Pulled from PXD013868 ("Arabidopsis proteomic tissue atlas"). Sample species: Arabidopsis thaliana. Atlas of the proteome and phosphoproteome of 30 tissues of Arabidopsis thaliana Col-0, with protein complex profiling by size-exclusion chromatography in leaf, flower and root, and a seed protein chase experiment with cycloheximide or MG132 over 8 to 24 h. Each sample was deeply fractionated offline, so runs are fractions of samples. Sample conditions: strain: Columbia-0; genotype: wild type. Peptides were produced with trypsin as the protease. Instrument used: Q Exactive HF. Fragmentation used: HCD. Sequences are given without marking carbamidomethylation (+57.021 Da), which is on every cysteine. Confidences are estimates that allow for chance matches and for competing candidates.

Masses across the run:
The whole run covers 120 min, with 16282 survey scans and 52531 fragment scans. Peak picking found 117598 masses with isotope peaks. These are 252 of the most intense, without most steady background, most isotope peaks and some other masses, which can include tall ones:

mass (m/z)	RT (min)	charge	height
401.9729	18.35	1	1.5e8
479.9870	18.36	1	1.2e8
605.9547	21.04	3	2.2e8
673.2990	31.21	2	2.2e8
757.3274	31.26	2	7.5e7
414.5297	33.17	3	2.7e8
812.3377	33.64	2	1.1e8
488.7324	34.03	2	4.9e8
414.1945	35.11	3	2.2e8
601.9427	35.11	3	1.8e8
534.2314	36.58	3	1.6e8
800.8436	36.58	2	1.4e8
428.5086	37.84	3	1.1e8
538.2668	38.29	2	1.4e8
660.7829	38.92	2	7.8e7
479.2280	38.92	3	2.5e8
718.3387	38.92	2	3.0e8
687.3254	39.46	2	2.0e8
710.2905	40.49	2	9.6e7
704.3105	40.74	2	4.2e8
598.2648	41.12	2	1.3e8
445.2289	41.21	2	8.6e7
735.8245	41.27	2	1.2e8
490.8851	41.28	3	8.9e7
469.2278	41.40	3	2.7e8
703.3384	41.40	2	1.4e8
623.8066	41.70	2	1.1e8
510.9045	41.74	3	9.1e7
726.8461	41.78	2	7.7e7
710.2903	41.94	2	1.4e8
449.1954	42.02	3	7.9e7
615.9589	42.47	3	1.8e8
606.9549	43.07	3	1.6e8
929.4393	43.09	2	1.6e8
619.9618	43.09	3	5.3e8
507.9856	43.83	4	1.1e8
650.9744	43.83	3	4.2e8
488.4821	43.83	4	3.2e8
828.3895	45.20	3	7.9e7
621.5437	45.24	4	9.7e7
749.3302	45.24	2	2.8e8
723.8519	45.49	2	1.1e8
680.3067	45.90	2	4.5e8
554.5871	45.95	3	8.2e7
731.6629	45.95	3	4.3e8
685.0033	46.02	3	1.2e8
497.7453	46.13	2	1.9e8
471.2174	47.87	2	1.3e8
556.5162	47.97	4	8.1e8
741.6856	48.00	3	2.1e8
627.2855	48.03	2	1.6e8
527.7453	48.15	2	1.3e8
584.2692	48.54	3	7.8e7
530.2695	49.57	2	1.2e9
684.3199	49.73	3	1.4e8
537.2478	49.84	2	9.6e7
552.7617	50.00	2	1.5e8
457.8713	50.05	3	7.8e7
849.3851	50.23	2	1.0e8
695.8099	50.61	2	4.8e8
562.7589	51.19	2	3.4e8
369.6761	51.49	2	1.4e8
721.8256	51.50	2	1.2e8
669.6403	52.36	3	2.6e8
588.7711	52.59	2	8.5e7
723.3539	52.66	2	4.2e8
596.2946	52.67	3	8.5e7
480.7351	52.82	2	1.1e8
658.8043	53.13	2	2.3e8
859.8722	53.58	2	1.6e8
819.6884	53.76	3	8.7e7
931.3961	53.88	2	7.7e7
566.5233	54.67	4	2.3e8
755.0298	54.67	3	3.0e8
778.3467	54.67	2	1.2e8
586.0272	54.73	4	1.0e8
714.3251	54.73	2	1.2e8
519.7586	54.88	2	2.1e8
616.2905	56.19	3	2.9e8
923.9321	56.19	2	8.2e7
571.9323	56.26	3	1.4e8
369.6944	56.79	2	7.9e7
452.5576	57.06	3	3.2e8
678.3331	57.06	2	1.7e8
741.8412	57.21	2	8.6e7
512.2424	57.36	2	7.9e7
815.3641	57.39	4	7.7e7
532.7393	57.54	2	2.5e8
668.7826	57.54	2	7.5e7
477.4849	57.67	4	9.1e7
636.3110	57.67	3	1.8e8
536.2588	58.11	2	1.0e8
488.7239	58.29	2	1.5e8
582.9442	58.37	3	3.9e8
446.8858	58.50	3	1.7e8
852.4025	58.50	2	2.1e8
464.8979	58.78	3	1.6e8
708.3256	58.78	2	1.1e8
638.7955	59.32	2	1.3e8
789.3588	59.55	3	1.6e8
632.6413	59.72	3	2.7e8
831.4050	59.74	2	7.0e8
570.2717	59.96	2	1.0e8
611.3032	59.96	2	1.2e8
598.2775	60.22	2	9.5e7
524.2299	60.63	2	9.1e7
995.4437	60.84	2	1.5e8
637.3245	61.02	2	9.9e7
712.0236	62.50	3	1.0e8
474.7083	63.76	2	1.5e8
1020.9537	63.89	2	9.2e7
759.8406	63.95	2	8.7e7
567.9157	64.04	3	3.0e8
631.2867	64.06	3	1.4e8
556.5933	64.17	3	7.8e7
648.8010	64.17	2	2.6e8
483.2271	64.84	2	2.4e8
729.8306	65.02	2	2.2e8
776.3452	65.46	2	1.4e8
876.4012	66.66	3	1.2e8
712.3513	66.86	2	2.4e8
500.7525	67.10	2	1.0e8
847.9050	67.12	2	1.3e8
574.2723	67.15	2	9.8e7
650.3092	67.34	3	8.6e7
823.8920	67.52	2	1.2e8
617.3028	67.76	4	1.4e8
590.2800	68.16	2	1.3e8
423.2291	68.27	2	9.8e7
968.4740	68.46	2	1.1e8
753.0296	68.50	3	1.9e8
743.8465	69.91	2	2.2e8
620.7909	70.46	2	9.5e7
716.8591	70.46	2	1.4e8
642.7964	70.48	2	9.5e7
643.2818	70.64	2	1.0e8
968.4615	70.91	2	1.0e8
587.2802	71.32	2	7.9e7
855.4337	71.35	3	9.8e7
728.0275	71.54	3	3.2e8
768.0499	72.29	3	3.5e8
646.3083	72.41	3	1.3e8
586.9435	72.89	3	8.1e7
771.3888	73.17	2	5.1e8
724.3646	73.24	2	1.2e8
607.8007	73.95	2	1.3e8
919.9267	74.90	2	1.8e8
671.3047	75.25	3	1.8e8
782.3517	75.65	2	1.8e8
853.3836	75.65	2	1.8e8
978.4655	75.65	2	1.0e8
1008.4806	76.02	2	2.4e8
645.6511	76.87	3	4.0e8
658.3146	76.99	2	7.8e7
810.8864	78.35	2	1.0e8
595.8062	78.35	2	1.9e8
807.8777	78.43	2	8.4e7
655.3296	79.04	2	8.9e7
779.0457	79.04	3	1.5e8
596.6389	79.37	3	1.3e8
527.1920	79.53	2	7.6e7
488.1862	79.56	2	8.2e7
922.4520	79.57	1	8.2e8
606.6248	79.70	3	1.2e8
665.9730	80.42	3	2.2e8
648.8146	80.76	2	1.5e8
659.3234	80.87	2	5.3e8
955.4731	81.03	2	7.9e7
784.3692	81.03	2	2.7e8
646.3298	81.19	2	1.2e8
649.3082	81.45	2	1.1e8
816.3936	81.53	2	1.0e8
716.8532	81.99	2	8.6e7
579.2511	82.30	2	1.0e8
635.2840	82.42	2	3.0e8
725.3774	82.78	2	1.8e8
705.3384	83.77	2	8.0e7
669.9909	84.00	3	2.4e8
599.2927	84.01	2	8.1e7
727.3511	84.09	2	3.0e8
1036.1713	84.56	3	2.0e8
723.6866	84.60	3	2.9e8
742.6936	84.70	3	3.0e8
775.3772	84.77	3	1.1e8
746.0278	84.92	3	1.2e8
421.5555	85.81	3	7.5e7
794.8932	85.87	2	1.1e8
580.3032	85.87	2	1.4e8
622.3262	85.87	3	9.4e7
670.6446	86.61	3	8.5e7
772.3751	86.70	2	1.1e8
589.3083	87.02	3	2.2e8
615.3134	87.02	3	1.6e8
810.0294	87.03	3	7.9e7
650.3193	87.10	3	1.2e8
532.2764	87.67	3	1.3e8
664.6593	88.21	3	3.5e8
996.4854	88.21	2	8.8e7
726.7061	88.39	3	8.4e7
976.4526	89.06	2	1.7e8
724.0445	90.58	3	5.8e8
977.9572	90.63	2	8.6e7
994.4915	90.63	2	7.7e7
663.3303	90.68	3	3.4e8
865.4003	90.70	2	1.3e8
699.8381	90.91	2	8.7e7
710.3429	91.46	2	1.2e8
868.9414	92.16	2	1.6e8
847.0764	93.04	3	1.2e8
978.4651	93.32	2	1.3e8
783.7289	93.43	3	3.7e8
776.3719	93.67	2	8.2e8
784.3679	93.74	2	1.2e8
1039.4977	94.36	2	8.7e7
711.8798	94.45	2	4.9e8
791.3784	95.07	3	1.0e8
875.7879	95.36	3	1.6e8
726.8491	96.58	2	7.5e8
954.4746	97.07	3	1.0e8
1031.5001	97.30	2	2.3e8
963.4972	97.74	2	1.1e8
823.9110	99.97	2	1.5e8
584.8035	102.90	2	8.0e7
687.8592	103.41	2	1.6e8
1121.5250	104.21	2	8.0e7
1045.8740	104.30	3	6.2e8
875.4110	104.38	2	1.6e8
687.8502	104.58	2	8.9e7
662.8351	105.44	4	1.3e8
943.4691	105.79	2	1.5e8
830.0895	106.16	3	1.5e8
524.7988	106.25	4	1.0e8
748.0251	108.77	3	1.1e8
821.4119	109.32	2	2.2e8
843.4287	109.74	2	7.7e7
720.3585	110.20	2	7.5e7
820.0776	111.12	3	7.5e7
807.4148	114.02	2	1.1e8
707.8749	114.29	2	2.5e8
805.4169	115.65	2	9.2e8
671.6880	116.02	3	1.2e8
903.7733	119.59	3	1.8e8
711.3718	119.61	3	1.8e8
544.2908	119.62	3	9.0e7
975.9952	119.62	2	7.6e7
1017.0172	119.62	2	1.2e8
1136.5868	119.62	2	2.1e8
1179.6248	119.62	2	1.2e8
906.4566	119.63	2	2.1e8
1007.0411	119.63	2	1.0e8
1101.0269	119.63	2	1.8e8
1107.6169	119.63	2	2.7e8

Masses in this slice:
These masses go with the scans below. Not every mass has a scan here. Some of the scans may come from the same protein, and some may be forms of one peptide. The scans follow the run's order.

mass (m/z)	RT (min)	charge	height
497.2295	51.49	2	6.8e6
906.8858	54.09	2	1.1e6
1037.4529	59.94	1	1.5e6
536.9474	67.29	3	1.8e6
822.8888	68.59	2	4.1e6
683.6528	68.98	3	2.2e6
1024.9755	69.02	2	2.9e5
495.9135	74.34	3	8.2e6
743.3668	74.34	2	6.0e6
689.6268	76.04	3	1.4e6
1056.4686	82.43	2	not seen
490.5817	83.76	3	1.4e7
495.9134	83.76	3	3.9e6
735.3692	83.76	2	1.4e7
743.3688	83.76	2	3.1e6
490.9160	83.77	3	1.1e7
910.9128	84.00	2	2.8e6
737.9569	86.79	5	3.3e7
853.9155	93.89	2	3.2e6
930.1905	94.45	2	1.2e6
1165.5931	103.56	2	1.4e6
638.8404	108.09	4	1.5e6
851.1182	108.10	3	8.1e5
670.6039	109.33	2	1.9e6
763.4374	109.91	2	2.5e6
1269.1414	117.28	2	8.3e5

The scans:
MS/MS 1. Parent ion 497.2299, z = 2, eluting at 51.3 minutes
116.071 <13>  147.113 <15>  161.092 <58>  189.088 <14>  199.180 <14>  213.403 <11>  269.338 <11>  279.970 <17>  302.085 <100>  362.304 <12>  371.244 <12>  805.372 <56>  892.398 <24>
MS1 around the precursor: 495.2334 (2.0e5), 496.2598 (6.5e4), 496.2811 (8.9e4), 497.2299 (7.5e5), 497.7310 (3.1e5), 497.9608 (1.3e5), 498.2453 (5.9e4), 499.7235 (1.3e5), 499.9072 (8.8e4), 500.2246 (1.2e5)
Peptide call: TSDDEWIK - highly likely, 90%
Source protein: Carboxylesterase 20 (CXE20, Q9LVB8)
What each peak is: 161.09 (a2) | 805.37 (y6) | 892.40 (y7) | 147.11 (y1) | 189.09 (b2)

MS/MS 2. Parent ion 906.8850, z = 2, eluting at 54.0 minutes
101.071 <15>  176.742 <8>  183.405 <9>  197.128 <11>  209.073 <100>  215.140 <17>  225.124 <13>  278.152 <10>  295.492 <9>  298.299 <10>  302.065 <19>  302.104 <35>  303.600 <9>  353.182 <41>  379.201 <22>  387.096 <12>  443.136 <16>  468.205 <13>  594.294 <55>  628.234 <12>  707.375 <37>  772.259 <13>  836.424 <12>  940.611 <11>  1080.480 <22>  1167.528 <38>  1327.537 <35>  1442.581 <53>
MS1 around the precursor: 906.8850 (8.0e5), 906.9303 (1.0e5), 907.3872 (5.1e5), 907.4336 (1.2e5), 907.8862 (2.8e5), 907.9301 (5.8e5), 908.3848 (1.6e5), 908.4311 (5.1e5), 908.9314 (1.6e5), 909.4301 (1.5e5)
Peptide call: ELQDCSDEEISQTMK - almost certain, 99%
Source protein: Fatty acyl-CoA reductase 1 (FAR1, Q39152)
What each peak is: 594.29 (y5) | 1442.58 (y12) | 353.18 (b3-H2O) | 1167.53 (y10) | 707.38 (y6) | 1327.54 (y11) | 1080.48 (y9) | 379.20 (y3) | 215.14 (a2) | 101.07 (imm(Q)) | 468.21 (b4-H2O) | 225.12 (b2-H2O) | 628.23 (b5-H2O) | 836.42 (y7) | 278.15 (y2)

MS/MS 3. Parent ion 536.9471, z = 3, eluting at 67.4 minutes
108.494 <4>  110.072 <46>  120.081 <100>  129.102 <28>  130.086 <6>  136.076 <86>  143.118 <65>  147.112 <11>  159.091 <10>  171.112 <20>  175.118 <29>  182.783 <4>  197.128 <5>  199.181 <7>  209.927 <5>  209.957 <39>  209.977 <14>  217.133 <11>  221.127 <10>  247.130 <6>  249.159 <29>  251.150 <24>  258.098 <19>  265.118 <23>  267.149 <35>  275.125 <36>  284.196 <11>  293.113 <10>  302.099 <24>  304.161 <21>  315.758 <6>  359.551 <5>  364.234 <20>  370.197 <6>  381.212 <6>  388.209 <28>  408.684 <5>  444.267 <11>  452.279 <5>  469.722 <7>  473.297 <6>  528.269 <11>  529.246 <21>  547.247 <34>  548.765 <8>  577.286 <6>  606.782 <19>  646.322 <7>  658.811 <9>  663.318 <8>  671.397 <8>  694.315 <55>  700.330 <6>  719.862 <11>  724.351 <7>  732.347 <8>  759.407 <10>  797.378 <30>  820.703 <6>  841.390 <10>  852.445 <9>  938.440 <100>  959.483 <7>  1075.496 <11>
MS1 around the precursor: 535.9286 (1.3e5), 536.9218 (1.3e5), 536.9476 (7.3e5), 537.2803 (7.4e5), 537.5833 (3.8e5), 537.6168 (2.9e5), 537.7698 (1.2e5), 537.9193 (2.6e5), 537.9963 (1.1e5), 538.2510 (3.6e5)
Peptide call: GLILHHPFFGGEER - almost certain, 99%
Source protein: Carboxylesterase 20 (CXE20, Q9LVB8)
What each peak is: 120.08 (imm(F)) | 938.44 (y8) | 143.12 (a2) | 694.32 (y6) | 110.07 (imm(H)) | 275.13 (int HH) | 547.25 (y5) | 175.12 (y1) | 388.21 (int LHH) | 251.15 (int LH) | 265.12 (y5-H2O 2+) | 304.16 (y2) | 171.11 (b2) | 364.23 (int ILH) | 606.78 (y10 2+) | 284.20 (b3) | 1075.50 (y9) | 719.86 (y12 2+) | 841.39 (y7) | 671.40 (b6) | 663.32 (y11 2+) | 469.72 (y8 2+) | 247.13 (int HH-CO)

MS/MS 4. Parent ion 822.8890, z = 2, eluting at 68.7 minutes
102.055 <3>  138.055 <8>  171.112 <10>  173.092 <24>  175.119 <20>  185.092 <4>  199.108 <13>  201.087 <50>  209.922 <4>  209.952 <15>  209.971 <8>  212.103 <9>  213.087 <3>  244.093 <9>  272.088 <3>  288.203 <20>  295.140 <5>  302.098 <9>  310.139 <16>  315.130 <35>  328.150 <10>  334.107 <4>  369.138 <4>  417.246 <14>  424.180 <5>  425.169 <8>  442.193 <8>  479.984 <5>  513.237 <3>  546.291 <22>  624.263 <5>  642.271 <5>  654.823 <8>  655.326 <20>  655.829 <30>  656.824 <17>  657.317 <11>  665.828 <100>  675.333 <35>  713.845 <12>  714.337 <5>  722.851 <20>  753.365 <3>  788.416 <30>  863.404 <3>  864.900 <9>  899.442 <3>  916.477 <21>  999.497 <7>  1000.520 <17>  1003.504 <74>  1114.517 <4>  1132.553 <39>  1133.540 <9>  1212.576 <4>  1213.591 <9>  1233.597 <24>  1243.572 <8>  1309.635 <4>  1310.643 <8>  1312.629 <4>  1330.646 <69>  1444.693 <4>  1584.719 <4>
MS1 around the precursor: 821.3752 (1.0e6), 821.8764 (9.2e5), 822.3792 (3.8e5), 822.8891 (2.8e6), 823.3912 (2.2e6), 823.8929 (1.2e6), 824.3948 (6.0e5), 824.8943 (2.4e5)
Peptide call: AENPTESQLEEELR - almost certain, 99%
Source protein: F27F5.18 (Q9MAJ9)
What each peak is: 665.83 (y11 2+) | 1003.50 (y8) | 1330.65 (y11) | 201.09 (b2) | 1132.55 (y9) | 315.13 (b3) | 675.33 (y5) | 788.42 (y6) | 1233.60 (y10) | 173.09 (a2) | 546.29 (y4) | 916.48 (y7) | 722.85 (y12 2+) | 175.12 (y1) | 288.20 (y2) | 656.82 (y11-H2O 2+) | 310.14 (int PTE-H2O) | 417.25 (y3) | 199.11 (int PT) | 713.85 (y12-H2O 2+) | 657.32 (y5-H2O) | 328.15 (int PTE) | 171.11 (int PT-CO) | 244.09 (int EN) | 212.10 (int NP) | 442.19 (int ENPT) | 642.27 (b6) | 624.26 (b6-H2O) | 714.34 (y12-NH3 2+) | 1444.69 (y12) | 1312.63 (y11-H2O) | 102.06 (imm(E)) | 513.24 (b5) | 899.44 (y7-NH3)

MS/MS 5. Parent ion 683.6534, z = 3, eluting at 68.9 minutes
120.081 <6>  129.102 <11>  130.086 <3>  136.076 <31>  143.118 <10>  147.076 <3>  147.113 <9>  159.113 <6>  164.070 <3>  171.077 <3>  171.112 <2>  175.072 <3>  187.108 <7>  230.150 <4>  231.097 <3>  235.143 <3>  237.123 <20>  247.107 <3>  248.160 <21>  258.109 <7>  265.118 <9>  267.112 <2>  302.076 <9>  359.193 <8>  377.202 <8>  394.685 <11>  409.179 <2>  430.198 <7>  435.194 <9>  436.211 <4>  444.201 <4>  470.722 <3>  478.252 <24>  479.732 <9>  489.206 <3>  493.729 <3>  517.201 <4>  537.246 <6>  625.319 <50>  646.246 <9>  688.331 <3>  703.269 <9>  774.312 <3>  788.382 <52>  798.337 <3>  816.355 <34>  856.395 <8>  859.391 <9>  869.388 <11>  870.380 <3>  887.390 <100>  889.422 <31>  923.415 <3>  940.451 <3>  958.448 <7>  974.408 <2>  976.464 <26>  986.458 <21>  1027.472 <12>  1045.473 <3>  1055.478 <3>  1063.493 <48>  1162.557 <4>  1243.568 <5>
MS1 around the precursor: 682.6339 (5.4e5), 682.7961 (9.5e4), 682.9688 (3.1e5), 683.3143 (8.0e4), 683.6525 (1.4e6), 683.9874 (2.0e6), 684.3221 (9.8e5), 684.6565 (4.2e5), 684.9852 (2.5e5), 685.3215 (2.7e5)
Peptide call: TYDHEGLAVSSTYFTETK - almost certain, 99%
Source protein: Glutamate NMDA receptor subunit epsilon-1, putative (DUF3598) (BFA1, F4J1U2)
What each peak is: 887.39 (b8) | 788.38 (y6) | 625.32 (y5) | 1063.49 (y9) | 816.36 (b7) | 889.42 (y7) | 136.08 (imm(Y)) | 976.46 (y8) | 478.25 (y4) | 986.46 (b9) | 248.16 (y2) | 237.12 (a2) | 869.39 (b8-H2O) | 129.10 (y1-H2O) | 143.12 (int GL-CO) | 703.27 (b6) | 435.19 (b8-H2O 2+) | 147.11 (y1) | 265.12 (b2) | 646.25 (b5) | 479.73 (y8-H2O 2+) | 859.39 (a8) | 377.20 (y3) | 359.19 (y3-H2O) | 187.11 (int VS) | 958.45 (y8-H2O) | 159.11 (int VS-CO) | 120.08 (imm(F)) | 537.25 (b10 2+) | 1243.57 (b12-H2O) | 230.15 (y2-H2O) | 517.20 (b4) | 444.20 (b8 2+) | 1162.56 (y10) | 436.21 (y7-H2O 2+) | 1045.47 (y9-H2O) | 798.34 (b7-H2O) | 493.73 (b9 2+) | 247.11 (b2-H2O) | 147.08 (int SS-CO) | 1055.48 (b10-H2O) | 175.07 (int SS) | 130.09 (y1-NH3) | 489.21 (a4) | 231.10 (int TE) | 171.11 (int GL)

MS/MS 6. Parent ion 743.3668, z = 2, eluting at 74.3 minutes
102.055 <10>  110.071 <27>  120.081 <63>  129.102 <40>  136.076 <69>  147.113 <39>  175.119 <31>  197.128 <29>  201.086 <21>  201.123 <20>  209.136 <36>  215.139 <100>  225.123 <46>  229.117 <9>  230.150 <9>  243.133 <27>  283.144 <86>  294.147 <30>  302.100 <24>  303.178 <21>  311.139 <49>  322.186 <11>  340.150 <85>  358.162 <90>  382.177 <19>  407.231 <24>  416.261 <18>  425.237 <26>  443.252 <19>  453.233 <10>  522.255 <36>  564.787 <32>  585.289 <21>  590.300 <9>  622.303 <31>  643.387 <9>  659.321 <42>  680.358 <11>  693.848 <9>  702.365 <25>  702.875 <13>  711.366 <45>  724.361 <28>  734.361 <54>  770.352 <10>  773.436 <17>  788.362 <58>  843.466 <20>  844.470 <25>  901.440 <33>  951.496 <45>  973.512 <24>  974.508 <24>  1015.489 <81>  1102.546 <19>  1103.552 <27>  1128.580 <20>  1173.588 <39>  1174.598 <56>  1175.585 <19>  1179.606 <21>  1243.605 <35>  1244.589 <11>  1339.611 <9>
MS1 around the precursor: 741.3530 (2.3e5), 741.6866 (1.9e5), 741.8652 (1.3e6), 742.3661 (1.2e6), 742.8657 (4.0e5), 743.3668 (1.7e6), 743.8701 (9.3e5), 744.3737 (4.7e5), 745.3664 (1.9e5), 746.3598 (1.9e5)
Peptide call: ELDINIEHDLM[Oxidation]K - almost certain, 99%
Source protein: Fatty acyl-CoA reductase 1 (FAR1, Q39152)
What each peak is: 215.14 (a2) | 358.16 (b3) | 340.15 (b3-H2O) | 1015.49 (y8) | 788.36 (y6) | 734.36 (prec-H2O 2+) | 225.12 (b2-H2O) | 711.37 (prec-CH4SO 2+) | 659.32 (y5) | 129.10 (y1-H2O) | 147.11 (y1) | 522.26 (y4) | 1243.61 (y10) | 901.44 (y7) | 564.79 (y9 2+) | 622.30 (y10 2+) | 294.15 (y2) | 724.36 (y6-CH4SO) | 243.13 (b2) | 110.07 (imm(H)) | 407.23 (y3) | 1179.61 (y10-CH4SO) | 585.29 (b5) | 201.12 (int LD-CO) | 1128.58 (y9) | 680.36 (b6-H2O) | 102.06 (a1) | 770.35 (y6-H2O) | 453.23 (b4-H2O) | 230.15 (y2-CH4SO) | 590.30 (y10-CH4SO 2+) | 1339.61 (b11) | 229.12 (int LD)
Apparently also in the isolation window: FYAEEAEQVLQR, charge 2, m/z 741.86; its peaks: 175.12 (y1) | 303.18 (y2) | 311.14 (b2) | 382.18 (b3) | 416.26 (y3) | 643.39 (y5) | 843.47 (y7)

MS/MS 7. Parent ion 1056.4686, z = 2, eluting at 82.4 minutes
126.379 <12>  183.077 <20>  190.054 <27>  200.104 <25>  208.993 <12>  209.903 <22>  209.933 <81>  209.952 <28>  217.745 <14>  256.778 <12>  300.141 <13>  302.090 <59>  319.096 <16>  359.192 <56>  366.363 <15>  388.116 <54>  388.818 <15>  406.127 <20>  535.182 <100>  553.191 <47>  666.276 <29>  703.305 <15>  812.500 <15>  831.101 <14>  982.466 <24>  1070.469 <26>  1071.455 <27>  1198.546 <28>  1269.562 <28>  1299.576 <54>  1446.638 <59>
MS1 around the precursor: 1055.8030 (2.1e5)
Peptide call: [Acetyl]-M[Oxidation]ESFLFTSESVNEGHPDK - almost certain, 99%
Source protein: S-adenosylmethionine synthase 4 (METK4, Q9LUT2)
What each peak is: 535.18 (b4-H2O) | 1446.64 (y13) | 359.19 (y3) | 1299.58 (y12) | 388.12 (b3-H2O) | 553.19 (b4) | 666.28 (b5) | 1198.55 (y11) | 190.05 (b1) | 982.47 (y9) | 406.13 (b3) | 319.10 (b2)

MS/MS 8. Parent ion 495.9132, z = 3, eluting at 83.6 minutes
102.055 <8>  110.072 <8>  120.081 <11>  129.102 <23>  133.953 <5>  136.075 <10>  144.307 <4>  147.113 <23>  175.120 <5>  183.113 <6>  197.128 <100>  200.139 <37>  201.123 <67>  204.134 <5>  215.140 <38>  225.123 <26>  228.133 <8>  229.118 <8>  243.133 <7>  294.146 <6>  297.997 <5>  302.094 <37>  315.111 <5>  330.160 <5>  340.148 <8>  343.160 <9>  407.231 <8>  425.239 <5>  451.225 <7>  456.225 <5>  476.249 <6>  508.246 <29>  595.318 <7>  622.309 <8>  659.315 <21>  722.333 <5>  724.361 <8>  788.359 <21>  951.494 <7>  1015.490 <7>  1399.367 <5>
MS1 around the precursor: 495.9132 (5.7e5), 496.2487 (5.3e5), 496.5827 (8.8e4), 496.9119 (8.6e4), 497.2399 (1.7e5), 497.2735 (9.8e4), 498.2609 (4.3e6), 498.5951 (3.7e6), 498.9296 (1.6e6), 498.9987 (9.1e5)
Same neutral mass as scan 6, in a different charge state, but 9 min later. The peaks in common include that scan's b2, y1, y2, y3, y5, y6 and y8.
Peptide call: ELDINIEHDLM[Oxidation]K - almost certain, 99%
Source protein: Fatty acyl-CoA reductase 1 (FAR1, Q39152)
What each peak is: 215.14 (a2) | 508.25 (y8 2+) | 225.12 (b2-H2O) | 147.11 (y1) | 129.10 (y1-H2O) | 659.32 (y5) | 788.36 (y6) | 343.16 (int DIN) | 724.36 (y6-CH4SO) | 102.06 (a1) | 407.23 (y3) | 110.07 (imm(H)) | 340.15 (b3-H2O) | 451.23 (y7 2+) | 1015.49 (y8) | 243.13 (b2) | 595.32 (y5-CH4SO) | 294.15 (y2) | 476.25 (y8-CH4SO 2+) | 330.16 (y5 2+)

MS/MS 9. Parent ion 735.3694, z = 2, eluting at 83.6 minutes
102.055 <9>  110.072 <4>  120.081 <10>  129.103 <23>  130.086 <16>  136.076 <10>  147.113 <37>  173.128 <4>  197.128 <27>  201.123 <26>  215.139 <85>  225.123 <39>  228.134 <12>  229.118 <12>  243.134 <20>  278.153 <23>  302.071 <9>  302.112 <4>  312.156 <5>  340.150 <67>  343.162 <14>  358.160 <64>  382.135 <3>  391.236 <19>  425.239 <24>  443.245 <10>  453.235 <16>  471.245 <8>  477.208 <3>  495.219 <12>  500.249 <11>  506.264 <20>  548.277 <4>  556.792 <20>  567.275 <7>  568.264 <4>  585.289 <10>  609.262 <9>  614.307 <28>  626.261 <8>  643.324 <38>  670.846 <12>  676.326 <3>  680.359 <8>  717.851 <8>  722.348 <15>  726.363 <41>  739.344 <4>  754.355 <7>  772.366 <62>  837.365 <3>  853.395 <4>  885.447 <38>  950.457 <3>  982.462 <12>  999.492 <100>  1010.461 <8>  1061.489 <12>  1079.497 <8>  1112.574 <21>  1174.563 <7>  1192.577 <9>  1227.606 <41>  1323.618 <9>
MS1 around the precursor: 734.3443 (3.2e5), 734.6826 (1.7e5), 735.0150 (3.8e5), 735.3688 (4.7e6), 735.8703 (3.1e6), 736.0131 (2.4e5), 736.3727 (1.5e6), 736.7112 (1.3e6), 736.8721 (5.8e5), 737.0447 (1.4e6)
Compared with scan 8, this peptide measures about 15.99 Da lighter. Recurring here: that scan's b2 and y1. Shifted by that mass: that scan's y2 to 278.15, y3 to 391.24, y5 to 643.32, y6 to 772.37, y8 to 999.49.
Peptide call: ELDINIEHDLMK - almost certain, 99%
Source protein: Fatty acyl-CoA reductase 1 (FAR1, Q39152)
What each peak is: 999.49 (y8) | 215.14 (a2) | 340.15 (b3-H2O) | 358.16 (b3) | 772.37 (y6) | 1227.61 (y10) | 726.36 (prec-H2O 2+) | 225.12 (b2-H2O) | 643.32 (y5) | 885.45 (y7) | 147.11 (y1) | 614.31 (y10 2+) | 201.12 (int LD-CO) | 278.15 (y2) | 129.10 (y1-H2O) | 1112.57 (y9) | 506.26 (y4) | 243.13 (b2) | 556.79 (y9 2+) | 391.24 (y3) | 130.09 (y1-NH3) | 453.24 (b4-H2O) | 343.16 (int DIN) | 670.85 (y11 2+) | 229.12 (int LD) | 495.22 (int IEHD) | 982.46 (y8-NH3) | 1061.49 (b9-H2O) | 228.13 (int IN) | 500.25 (y8 2+) | 585.29 (b5) | 1323.62 (b11) | 1192.58 (b10) | 102.06 (a1) | 680.36 (b6-H2O) | 1079.50 (b9) | 471.25 (b4) | 567.28 (b5-H2O) | 754.36 (y6-H2O) | 1174.56 (b10-H2O) | 110.07 (imm(H)) | 568.26 (b5-NH3) | 548.28 (y9-NH3 2+) | 382.14 (int EHD)

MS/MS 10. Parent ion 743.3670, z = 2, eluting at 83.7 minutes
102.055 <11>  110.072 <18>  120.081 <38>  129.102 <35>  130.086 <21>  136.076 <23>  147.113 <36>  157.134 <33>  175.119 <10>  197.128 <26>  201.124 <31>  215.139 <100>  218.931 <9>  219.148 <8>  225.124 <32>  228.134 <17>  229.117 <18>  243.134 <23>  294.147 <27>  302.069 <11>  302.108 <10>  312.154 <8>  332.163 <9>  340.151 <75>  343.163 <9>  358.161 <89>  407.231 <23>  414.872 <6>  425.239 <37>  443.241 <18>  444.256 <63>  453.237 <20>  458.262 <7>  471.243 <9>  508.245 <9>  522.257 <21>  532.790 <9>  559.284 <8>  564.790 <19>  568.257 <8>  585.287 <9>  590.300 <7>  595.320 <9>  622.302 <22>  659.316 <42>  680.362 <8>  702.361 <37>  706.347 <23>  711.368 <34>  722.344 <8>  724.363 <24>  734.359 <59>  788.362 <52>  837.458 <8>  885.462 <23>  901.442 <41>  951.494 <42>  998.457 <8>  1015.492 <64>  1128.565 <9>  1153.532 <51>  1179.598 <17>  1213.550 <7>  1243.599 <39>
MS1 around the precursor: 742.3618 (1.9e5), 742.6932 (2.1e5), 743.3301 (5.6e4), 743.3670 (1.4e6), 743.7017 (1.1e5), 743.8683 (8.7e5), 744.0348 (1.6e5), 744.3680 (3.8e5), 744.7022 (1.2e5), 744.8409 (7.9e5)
Same precursor as scan 6, but 9 min later. The peaks in common include that scan's y5, y6, y7, y8, y9, y9 2+, y10 and y10 2+.
Peptide call: ELDINIEHDLM[Oxidation]K - almost certain, 99%
Source protein: Fatty acyl-CoA reductase 1 (FAR1, Q39152)
What each peak is: 215.14 (a2) | 358.16 (b3) | 340.15 (b3-H2O) | 1015.49 (y8) | 734.36 (prec-H2O 2+) | 788.36 (y6) | 951.49 (y8-CH4SO) | 659.32 (y5) | 901.44 (y7) | 1243.60 (y10) | 147.11 (y1) | 129.10 (y1-H2O) | 711.37 (prec-CH4SO 2+) | 225.12 (b2-H2O) | 201.12 (int LD-CO) | 294.15 (y2) | 724.36 (y6-CH4SO) | 243.13 (b2) | 407.23 (y3) | 622.30 (y10 2+) | 130.09 (y1-NH3) | 522.26 (y4) | 453.24 (b4-H2O) | 564.79 (y9 2+) | 110.07 (imm(H)) | 229.12 (int LD) | 1179.60 (y10-CH4SO) | 228.13 (int IN) | 102.06 (a1) | 471.24 (b4) | 595.32 (y5-CH4SO) | 532.79 (y9-CH4SO 2+) | 508.25 (y8 2+) | 343.16 (int DIN) | 585.29 (b5) | 1128.57 (y9) | 998.46 (y8-NH3) | 568.26 (b5-NH3) | 680.36 (b6-H2O) | 590.30 (y10-CH4SO 2+) | 458.26 (y4-CH4SO)

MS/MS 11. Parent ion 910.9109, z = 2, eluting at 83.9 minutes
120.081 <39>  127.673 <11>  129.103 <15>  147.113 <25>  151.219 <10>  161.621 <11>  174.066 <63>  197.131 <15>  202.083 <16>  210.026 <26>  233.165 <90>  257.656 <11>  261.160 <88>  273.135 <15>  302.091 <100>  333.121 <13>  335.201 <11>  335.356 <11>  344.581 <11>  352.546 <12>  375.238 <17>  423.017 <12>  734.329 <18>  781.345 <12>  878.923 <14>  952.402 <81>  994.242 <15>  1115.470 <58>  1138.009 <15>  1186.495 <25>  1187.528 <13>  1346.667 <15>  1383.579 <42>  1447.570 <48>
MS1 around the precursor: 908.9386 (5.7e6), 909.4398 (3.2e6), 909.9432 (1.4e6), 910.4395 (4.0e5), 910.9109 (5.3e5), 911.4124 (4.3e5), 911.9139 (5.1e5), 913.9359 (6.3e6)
Peptide call: LFIGGM[Oxidation]AYSMDEDSLR - highly likely, 90%
Source protein: Glycine-rich RNA-binding protein 3, mitochondrial (RBG3, Q9FNR1)
What each peak is: 233.17 (a2) | 261.16 (b2) | 952.40 (y8) | 1115.47 (y9) | 1447.57 (y13) | 1383.58 (y13-CH4SO) | 120.08 (imm(F)) | 1186.50 (y10) | 734.33 (y6) | 375.24 (y3) | 333.12 (int GGM[Oxidation]A)

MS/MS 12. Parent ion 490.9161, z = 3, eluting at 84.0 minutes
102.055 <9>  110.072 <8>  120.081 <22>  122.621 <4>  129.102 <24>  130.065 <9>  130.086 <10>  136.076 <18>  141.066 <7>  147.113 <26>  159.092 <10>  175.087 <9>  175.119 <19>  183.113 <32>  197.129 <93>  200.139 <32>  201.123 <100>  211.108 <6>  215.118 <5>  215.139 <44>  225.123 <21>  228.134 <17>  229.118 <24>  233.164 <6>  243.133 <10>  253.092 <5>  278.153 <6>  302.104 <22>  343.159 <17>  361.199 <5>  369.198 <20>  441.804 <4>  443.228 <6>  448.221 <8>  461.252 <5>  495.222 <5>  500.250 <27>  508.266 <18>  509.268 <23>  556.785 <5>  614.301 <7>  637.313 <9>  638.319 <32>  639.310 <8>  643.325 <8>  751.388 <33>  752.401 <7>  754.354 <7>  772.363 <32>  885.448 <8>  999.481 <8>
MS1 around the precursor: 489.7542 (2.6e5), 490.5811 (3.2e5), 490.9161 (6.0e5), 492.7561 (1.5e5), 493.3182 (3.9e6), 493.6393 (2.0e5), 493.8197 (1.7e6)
Peptide call: ELDINIEHDLMK as its M+1 isotope - almost certain, 99%
Source protein: Fatty acyl-CoA reductase 1 (FAR1, Q39152)
What each peak is: 215.14 (a2) | 772.36 (y6) | 500.25 (y8 2+) | 147.11 (y1) | 129.10 (y1-H2O) | 225.12 (b2-H2O) | 343.16 (int DIN) | 243.13 (b2) | 130.09 (y1-NH3) | 102.06 (a1) | 999.48 (y8) | 643.33 (y5) | 110.07 (imm(H)) | 885.45 (y7) | 614.30 (y10 2+) | 754.35 (y6-H2O) | 443.23 (y7 2+) | 278.15 (y2) | 556.79 (y9 2+) | 495.22 (int IEHD)

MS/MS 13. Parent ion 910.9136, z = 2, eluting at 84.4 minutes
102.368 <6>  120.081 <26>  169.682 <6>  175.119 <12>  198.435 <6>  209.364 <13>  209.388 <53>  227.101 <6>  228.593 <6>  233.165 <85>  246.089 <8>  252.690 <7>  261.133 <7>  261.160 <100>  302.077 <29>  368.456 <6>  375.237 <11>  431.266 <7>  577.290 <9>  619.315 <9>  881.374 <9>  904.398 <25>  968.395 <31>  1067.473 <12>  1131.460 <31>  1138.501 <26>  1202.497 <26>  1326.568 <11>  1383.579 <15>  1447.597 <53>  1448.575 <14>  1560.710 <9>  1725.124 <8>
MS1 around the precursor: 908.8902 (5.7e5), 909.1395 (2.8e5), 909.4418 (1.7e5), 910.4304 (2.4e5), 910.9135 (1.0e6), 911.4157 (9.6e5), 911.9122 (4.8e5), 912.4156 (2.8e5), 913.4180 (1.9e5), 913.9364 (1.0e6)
Same precursor as scan 11. A modification may sit on another residue here, which would move the fragments between the two sites. Recurring here: that scan's b2, y3 and y13.
Peptide call: LFIGGMAYSM[Oxidation]DEDSLR - almost certain, 99%
Source protein: Glycine-rich RNA-binding protein 3, mitochondrial (RBG3, Q9FNR1)
What each peak is: 261.16 (b2) | 233.17 (a2) | 1447.60 (y13) | 1131.46 (y9) | 968.40 (y8) | 120.08 (imm(F)) | 1138.50 (y10-CH4SO) | 1202.50 (y10) | 904.40 (y8-CH4SO) | 1383.58 (y13-CH4SO) | 1067.47 (y9-CH4SO) | 175.12 (y1) | 375.24 (y3) | 1326.57 (y12-CH4SO) | 881.37 (y7) | 619.32 (y5) | 246.09 (int GGM) | 431.27 (b4)

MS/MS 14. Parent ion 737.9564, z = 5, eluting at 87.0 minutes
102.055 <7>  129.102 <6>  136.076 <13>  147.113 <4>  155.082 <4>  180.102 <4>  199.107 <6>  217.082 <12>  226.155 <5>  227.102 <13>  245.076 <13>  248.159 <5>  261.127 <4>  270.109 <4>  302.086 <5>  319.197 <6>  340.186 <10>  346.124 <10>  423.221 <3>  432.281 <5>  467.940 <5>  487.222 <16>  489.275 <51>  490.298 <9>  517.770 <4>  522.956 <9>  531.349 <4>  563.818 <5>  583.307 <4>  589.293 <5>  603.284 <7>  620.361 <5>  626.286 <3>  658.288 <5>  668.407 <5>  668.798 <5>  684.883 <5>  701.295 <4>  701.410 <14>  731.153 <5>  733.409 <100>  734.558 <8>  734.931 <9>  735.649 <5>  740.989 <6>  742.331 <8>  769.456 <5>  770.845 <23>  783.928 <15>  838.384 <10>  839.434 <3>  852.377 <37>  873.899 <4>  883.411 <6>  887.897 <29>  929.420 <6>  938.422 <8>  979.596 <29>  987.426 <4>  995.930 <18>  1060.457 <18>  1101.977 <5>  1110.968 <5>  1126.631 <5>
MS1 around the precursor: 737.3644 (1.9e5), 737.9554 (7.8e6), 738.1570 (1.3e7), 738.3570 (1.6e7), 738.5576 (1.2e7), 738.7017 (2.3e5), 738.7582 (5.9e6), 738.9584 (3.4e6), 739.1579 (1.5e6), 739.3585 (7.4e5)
Peptide call: KPEEVGAGDQGHMFGYATDETPELM[Oxidation]PLTHVLATK - about even, 50%; else KPEDIGAGDQGHMFGYATDETPELM[Oxidation]PLTHVLATK - about even, 45%
The fragments do not clearly separate these candidates.
Source protein: S-adenosylmethionine synthase 4 (METK4, Q9LUT2), if the peptide is right
What each peak is, taking the likeliest candidate: 733.41 (y13 2+) | 489.28 (y13 3+) | 852.38 (b16 2+) | 979.60 (y9) | 887.90 (b17 2+) | 770.85 (b15 2+) | 995.93 (b19 2+) | 1060.46 (b20 2+) | 487.22 (int PELM[Oxidation]) | 783.93 (y14 2+) | 701.41 (y13-CH4SO 2+) | 245.08 (int DE) | 227.10 (int PE) | 136.08 (imm(Y)) | 217.08 (int TD) | 346.12 (int TDE) | 340.19 (int PEL) | 490.30 (y9 2+) | 522.96 (y14 3+) | 938.42 (b18 2+) | 734.56 (prec-NH3 5+) | 742.33 (b14 2+) | 102.06 (imm(E)) | 603.28 (b12 2+) | 129.10 (y1-H2O) | 199.11 (int TP) | 883.41 (b9) | 740.99 (b21 3+) | 929.42 (b18-H2O 2+) | 319.20 (y3) | 1110.97 (b21 2+) | 668.80 (b13 2+) | 248.16 (y2) | 226.16 (b2) | 684.88 (y12 2+) | 769.46 (y7) | 620.36 (y11 2+) | 1126.63 (y10) | 432.28 (y4) | 1101.98 (b21-H2O 2+) | 563.82 (y10 2+) | 668.41 (y6) | 583.31 (b5) | 147.11 (y1) | 987.43 (b19-NH3 2+) | 261.13 (int LM[Oxidation]) | 531.35 (y5)

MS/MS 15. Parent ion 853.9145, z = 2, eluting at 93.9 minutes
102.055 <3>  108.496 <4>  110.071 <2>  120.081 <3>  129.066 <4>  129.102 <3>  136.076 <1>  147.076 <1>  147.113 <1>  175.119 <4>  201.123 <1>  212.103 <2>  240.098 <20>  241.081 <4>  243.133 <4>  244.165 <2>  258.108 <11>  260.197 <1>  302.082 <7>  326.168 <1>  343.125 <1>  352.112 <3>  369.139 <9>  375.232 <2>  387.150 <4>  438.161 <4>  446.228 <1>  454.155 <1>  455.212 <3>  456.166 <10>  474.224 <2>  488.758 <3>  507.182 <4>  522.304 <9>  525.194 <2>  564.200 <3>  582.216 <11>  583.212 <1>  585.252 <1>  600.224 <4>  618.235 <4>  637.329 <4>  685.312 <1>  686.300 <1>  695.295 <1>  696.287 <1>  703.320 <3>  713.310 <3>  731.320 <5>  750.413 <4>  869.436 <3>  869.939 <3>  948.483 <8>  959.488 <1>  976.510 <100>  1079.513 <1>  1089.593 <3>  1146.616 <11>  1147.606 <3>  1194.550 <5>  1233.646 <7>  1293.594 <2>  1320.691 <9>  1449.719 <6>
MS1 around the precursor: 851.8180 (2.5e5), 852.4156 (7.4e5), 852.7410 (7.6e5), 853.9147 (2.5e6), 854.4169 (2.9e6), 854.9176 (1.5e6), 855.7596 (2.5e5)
Peptide call: EQESSGIPELDFSLR - almost certain, 99%
Source protein: Translocase of chloroplast 90, chloroplastic (TOC90, Q6S5G3)
What each peak is: 976.51 (y8) | 240.10 (b2-H2O) | 258.11 (b2) | 1146.62 (y10) | 369.14 (b3-H2O) | 522.30 (y4) | 1233.65 (y11) | 1449.72 (y13) | 731.32 (b7) | 637.33 (y5) | 241.08 (b2-NH3) | 600.22 (b6-H2O) | 175.12 (y1) | 618.24 (b6) | 387.15 (b3) | 243.13 (int EL) | 750.41 (y6) | 1089.59 (y9) | 102.06 (a1) | 703.32 (a7) | 488.76 (y8 2+) | 713.31 (b7-H2O) | 455.21 (int PELD) | 120.08 (imm(F)) | 375.23 (y3) | 201.12 (int SL) | 959.49 (y8-NH3)

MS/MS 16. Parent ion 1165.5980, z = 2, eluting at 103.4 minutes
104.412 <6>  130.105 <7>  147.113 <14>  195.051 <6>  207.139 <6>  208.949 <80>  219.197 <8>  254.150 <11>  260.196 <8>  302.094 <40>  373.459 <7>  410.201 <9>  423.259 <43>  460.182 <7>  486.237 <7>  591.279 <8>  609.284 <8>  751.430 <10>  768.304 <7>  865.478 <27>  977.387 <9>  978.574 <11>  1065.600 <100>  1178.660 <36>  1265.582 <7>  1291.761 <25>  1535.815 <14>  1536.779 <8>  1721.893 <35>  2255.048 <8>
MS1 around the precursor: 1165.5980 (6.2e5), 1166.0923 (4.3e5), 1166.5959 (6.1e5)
Peptide call: LSASSYGEDELLSLNQSLYIK - highly likely, 90%
Source protein: Glutamate NMDA receptor subunit epsilon-1, putative (DUF3598) (BFA1, F4J1U2)
What each peak is: 1065.60 (y9) | 423.26 (y3) | 1178.66 (y10) | 1721.89 (y15) | 865.48 (y7) | 1291.76 (y11) | 1535.82 (y13) | 147.11 (y1) | 254.15 (b3-H2O) | 978.57 (y8) | 751.43 (y6) | 591.28 (b6-H2O) | 260.20 (y2) | 609.28 (b6) | 1265.58 (b12)

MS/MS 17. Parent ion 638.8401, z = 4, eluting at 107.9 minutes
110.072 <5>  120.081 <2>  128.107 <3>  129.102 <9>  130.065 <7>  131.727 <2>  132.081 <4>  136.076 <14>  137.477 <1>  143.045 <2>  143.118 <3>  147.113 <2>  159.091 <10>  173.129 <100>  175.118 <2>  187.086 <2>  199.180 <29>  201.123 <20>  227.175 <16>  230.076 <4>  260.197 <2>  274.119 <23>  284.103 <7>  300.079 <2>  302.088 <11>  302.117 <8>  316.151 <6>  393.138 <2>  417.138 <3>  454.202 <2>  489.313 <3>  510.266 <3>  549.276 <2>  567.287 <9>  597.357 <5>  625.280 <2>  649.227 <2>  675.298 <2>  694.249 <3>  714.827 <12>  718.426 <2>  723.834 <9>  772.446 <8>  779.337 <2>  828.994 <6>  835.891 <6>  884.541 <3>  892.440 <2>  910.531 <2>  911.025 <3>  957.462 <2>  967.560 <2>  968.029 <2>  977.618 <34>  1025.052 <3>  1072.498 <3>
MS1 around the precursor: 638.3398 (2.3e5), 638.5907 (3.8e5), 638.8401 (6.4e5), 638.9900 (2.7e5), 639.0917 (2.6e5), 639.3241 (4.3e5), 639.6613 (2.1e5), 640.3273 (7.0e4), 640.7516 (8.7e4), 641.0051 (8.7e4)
Peptide call: SIDWDNYITNTHIPGLITHVLK as its M+2 isotope - almost certain, 98%
Source protein: Fatty acyl-CoA reductase 1 (FAR1, Q39152)
What each peak is: 173.13 (a2) | 977.62 (y9) | 199.18 (int LI-CO) | 201.12 (b2) | 227.18 (int LI) | 136.08 (imm(Y)) | 159.09 (imm(W)) | 129.10 (y1-H2O) | 772.45 (y14 2+) | 835.89 (b14 2+) | 828.99 (y15 2+) | 316.15 (b3) | 110.07 (imm(H)) | 230.08 (int DN) | 489.31 (y9 2+) | 911.03 (y16 2+ 13C) | 417.14 (int DWD) | 1025.05 (y18 2+) | 967.56 (y17 2+) | 147.11 (y1) | 910.53 (y16 2+) | 454.20 (int TNTH) | 260.20 (y2) | 393.14 (int DNY)

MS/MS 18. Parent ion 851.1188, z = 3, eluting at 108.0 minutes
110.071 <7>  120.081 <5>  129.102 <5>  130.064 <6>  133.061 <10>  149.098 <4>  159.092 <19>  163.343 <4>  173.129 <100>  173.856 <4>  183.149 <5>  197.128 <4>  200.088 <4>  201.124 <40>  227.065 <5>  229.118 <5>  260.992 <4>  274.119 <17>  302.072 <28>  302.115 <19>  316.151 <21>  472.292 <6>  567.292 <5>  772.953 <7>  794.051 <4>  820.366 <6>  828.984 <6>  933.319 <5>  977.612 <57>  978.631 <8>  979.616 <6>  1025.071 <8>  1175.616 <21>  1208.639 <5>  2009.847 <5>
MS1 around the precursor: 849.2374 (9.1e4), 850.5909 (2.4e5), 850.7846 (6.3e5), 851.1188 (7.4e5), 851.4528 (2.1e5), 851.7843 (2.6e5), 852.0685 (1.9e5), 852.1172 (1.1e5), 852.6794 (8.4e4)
Peptide call: SIDWDNYITNTHIPGLITHVLK as its M+1 isotope - about even, 60%; else something else - about even, 40%
Source protein: Fatty acyl-CoA reductase 1 (FAR1, Q39152), if the peptide is right
What each peak is: 173.13 (a2) | 977.61 (y9) | 201.12 (b2) | 316.15 (b3) | 1175.62 (y20 2+) | 159.09 (imm(W)) | 302.12 (int DW) | 274.12 (int DW-CO) | 1025.07 (y18 2+) | 110.07 (imm(H)) | 828.98 (y15 2+) | 229.12 (int ID) | 129.10 (y1-H2O)

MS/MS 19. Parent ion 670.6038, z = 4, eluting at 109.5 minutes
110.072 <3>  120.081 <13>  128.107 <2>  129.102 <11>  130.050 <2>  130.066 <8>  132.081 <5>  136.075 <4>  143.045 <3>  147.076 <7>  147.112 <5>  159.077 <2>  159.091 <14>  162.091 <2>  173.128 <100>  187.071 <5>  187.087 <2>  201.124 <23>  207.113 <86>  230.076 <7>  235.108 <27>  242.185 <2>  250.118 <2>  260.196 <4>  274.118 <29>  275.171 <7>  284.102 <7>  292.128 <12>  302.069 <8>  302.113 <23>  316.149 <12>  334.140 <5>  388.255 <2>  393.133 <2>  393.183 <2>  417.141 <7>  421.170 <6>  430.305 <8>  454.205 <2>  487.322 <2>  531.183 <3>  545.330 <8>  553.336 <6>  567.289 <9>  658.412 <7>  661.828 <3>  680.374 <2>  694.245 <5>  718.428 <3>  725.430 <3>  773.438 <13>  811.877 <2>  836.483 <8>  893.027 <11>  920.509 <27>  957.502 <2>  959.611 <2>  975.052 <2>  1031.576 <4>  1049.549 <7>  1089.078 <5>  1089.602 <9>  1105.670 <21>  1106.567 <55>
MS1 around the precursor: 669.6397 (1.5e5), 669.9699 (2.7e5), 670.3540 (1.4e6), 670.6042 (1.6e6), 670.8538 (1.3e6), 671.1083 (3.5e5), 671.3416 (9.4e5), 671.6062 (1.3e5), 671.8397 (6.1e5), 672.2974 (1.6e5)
Peptide call: SIDWDNYITNTHIPGLITHVLKQ as its M+1 isotope - almost certain, 99%
Source protein: Fatty acyl-CoA reductase 1 (FAR1, Q39152)
What each peak is: 173.13 (a2) | 201.12 (b2) | 1105.67 (y10) | 159.09 (imm(W)) | 316.15 (b3) | 893.03 (y16 2+) | 836.48 (y15 2+) | 417.14 (int DWD) | 275.17 (y2) | 147.08 (y1) | 553.34 (y10 2+) | 1089.08 (y19 2+) | 136.08 (imm(Y)) | 1031.58 (y18 2+) | 110.07 (imm(H)) | 531.18 (int DWDN) | 725.43 (y6) | 130.05 (y1-NH3) | 454.21 (int TNTH) | 388.26 (y3) | 487.32 (y4)

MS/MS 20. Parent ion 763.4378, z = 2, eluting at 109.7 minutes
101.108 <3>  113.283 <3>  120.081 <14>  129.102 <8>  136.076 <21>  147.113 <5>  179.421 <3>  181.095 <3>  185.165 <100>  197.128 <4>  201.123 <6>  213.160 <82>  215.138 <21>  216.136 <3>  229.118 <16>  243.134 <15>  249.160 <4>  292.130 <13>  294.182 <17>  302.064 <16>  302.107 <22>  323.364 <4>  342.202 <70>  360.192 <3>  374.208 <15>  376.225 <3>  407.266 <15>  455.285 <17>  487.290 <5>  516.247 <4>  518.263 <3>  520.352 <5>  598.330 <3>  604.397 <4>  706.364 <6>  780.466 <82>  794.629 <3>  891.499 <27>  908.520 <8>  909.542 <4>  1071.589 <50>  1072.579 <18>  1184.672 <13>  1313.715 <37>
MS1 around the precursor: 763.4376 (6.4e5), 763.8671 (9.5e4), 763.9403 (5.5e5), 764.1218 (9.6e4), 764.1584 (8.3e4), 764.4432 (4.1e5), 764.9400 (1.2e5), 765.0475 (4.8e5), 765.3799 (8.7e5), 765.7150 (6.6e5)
Peptide call: LVELYQPYLLFK - almost certain, 99%
Source protein: Fatty acyl-CoA reductase 1 (FAR1, Q39152)
What each peak is: 185.17 (a2) | 213.16 (b2) | 780.47 (y6) | 342.20 (b3) | 1071.59 (y8) | 1313.72 (y10) | 891.50 (y7-NH3) | 136.08 (imm(Y)) | 215.14 (int EL-CO) | 294.18 (y2) | 455.29 (b4) | 229.12 (int VE) | 374.21 (int PYL) | 243.13 (int EL) | 407.27 (y3) | 120.08 (imm(F)) | 292.13 (int YQ) | 1184.67 (y9) | 908.52 (y7) | 129.10 (y1-H2O) | 201.12 (int VE-CO) | 520.35 (y4) | 487.29 (int PYLL) | 147.11 (y1) | 101.11 (imm(K))

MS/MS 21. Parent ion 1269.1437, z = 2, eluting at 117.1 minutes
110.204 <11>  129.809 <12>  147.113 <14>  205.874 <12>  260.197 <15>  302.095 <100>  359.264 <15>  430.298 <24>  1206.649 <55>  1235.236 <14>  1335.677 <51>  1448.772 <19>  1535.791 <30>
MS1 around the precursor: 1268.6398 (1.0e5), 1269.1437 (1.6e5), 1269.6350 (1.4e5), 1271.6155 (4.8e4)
Peptide call: SVSENELELSLETM[Oxidation]SNDVLAVIK as its M+1 isotope - highly likely, 90%
Source protein: Protein phosphatase methylesterase 1 (At4g10050, A0A654FMS2)
What each peak is: 1206.65 (y11) | 1335.68 (y12) | 1535.79 (y14) | 430.30 (y4) | 1448.77 (y13) | 260.20 (y2) | 359.26 (y3) | 147.11 (y1)

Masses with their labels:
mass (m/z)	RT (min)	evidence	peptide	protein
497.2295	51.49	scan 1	TSDDEWIK	CXE20
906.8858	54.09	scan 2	ELQDCSDEEISQTMK	FAR1
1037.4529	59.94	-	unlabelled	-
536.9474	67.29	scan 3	GLILHHPFFGGEER	CXE20
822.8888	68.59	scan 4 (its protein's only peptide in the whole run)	AENPTESQLEEELR	F27F5.18 (Q9MAJ9) (rests on one peptide)
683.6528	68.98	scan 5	TYDHEGLAVSSTYFTETK	BFA1
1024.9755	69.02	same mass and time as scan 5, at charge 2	TYDHEGLAVSSTYFTETK	BFA1
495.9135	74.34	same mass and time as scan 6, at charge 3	ELDINIEHDLM[Oxidation]K	FAR1
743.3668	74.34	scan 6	ELDINIEHDLM[Oxidation]K	FAR1
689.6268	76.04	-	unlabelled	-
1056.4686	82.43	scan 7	[Acetyl]-M[Oxidation]ESFLFTSESVNEGHPDK	METK4
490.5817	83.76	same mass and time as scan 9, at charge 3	ELDINIEHDLMK	FAR1
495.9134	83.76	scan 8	ELDINIEHDLM[Oxidation]K	FAR1
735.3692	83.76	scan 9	ELDINIEHDLMK	FAR1
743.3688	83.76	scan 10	ELDINIEHDLM[Oxidation]K	FAR1
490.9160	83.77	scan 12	ELDINIEHDLMK as its M+1 isotope	FAR1
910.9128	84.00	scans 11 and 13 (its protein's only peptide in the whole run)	LFIGGMAYSM[Oxidation]DEDSLR	RBG3 (rests on one peptide)
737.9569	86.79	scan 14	KPEEVGAGDQGHMFGYATDETPELM[Oxidation]PLTHVLATK (uncertain)	METK4, if the peptide is right
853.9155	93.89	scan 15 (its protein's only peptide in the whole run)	EQESSGIPELDFSLR	TOC90 (rests on one peptide)
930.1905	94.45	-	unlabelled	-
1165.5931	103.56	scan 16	LSASSYGEDELLSLNQSLYIK	BFA1
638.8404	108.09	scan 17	SIDWDNYITNTHIPGLITHVLK as its M+2 isotope	FAR1
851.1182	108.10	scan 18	SIDWDNYITNTHIPGLITHVLK as its M+1 isotope (uncertain)	FAR1, if the peptide is right
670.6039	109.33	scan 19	SIDWDNYITNTHIPGLITHVLKQ as its M+1 isotope	FAR1
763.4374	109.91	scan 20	LVELYQPYLLFK	FAR1
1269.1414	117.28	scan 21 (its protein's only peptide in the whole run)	SVSENELELSLETM[Oxidation]SNDVLAVIK as its M+1 isotope	Protein phosphatase methylesterase 1 (A0A654FMS2) (rests on one peptide)

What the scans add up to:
- Scans 1 and 3: 2 peptides of Carboxylesterase 20 (CXE20, Q9LVB8). These scans cover residues 145-152 and 193-206 of its 327 residues.
- Scans 2, 6, 8, 9, 10, 12, 17, 19 and 20: 5 peptides of Fatty acyl-CoA reductase 1 (FAR1, Q39152). These scans cover residues 189-200, 205-219, 426-437 and 469-491 of its 491 residues. Scan 18 may belong here too.
- Scans 5 and 16: 2 peptides of Glutamate NMDA receptor subunit epsilon-1, putative (DUF3598) (BFA1, F4J1U2). These scans cover residues 94-114 and 378-395 of its 396 residues.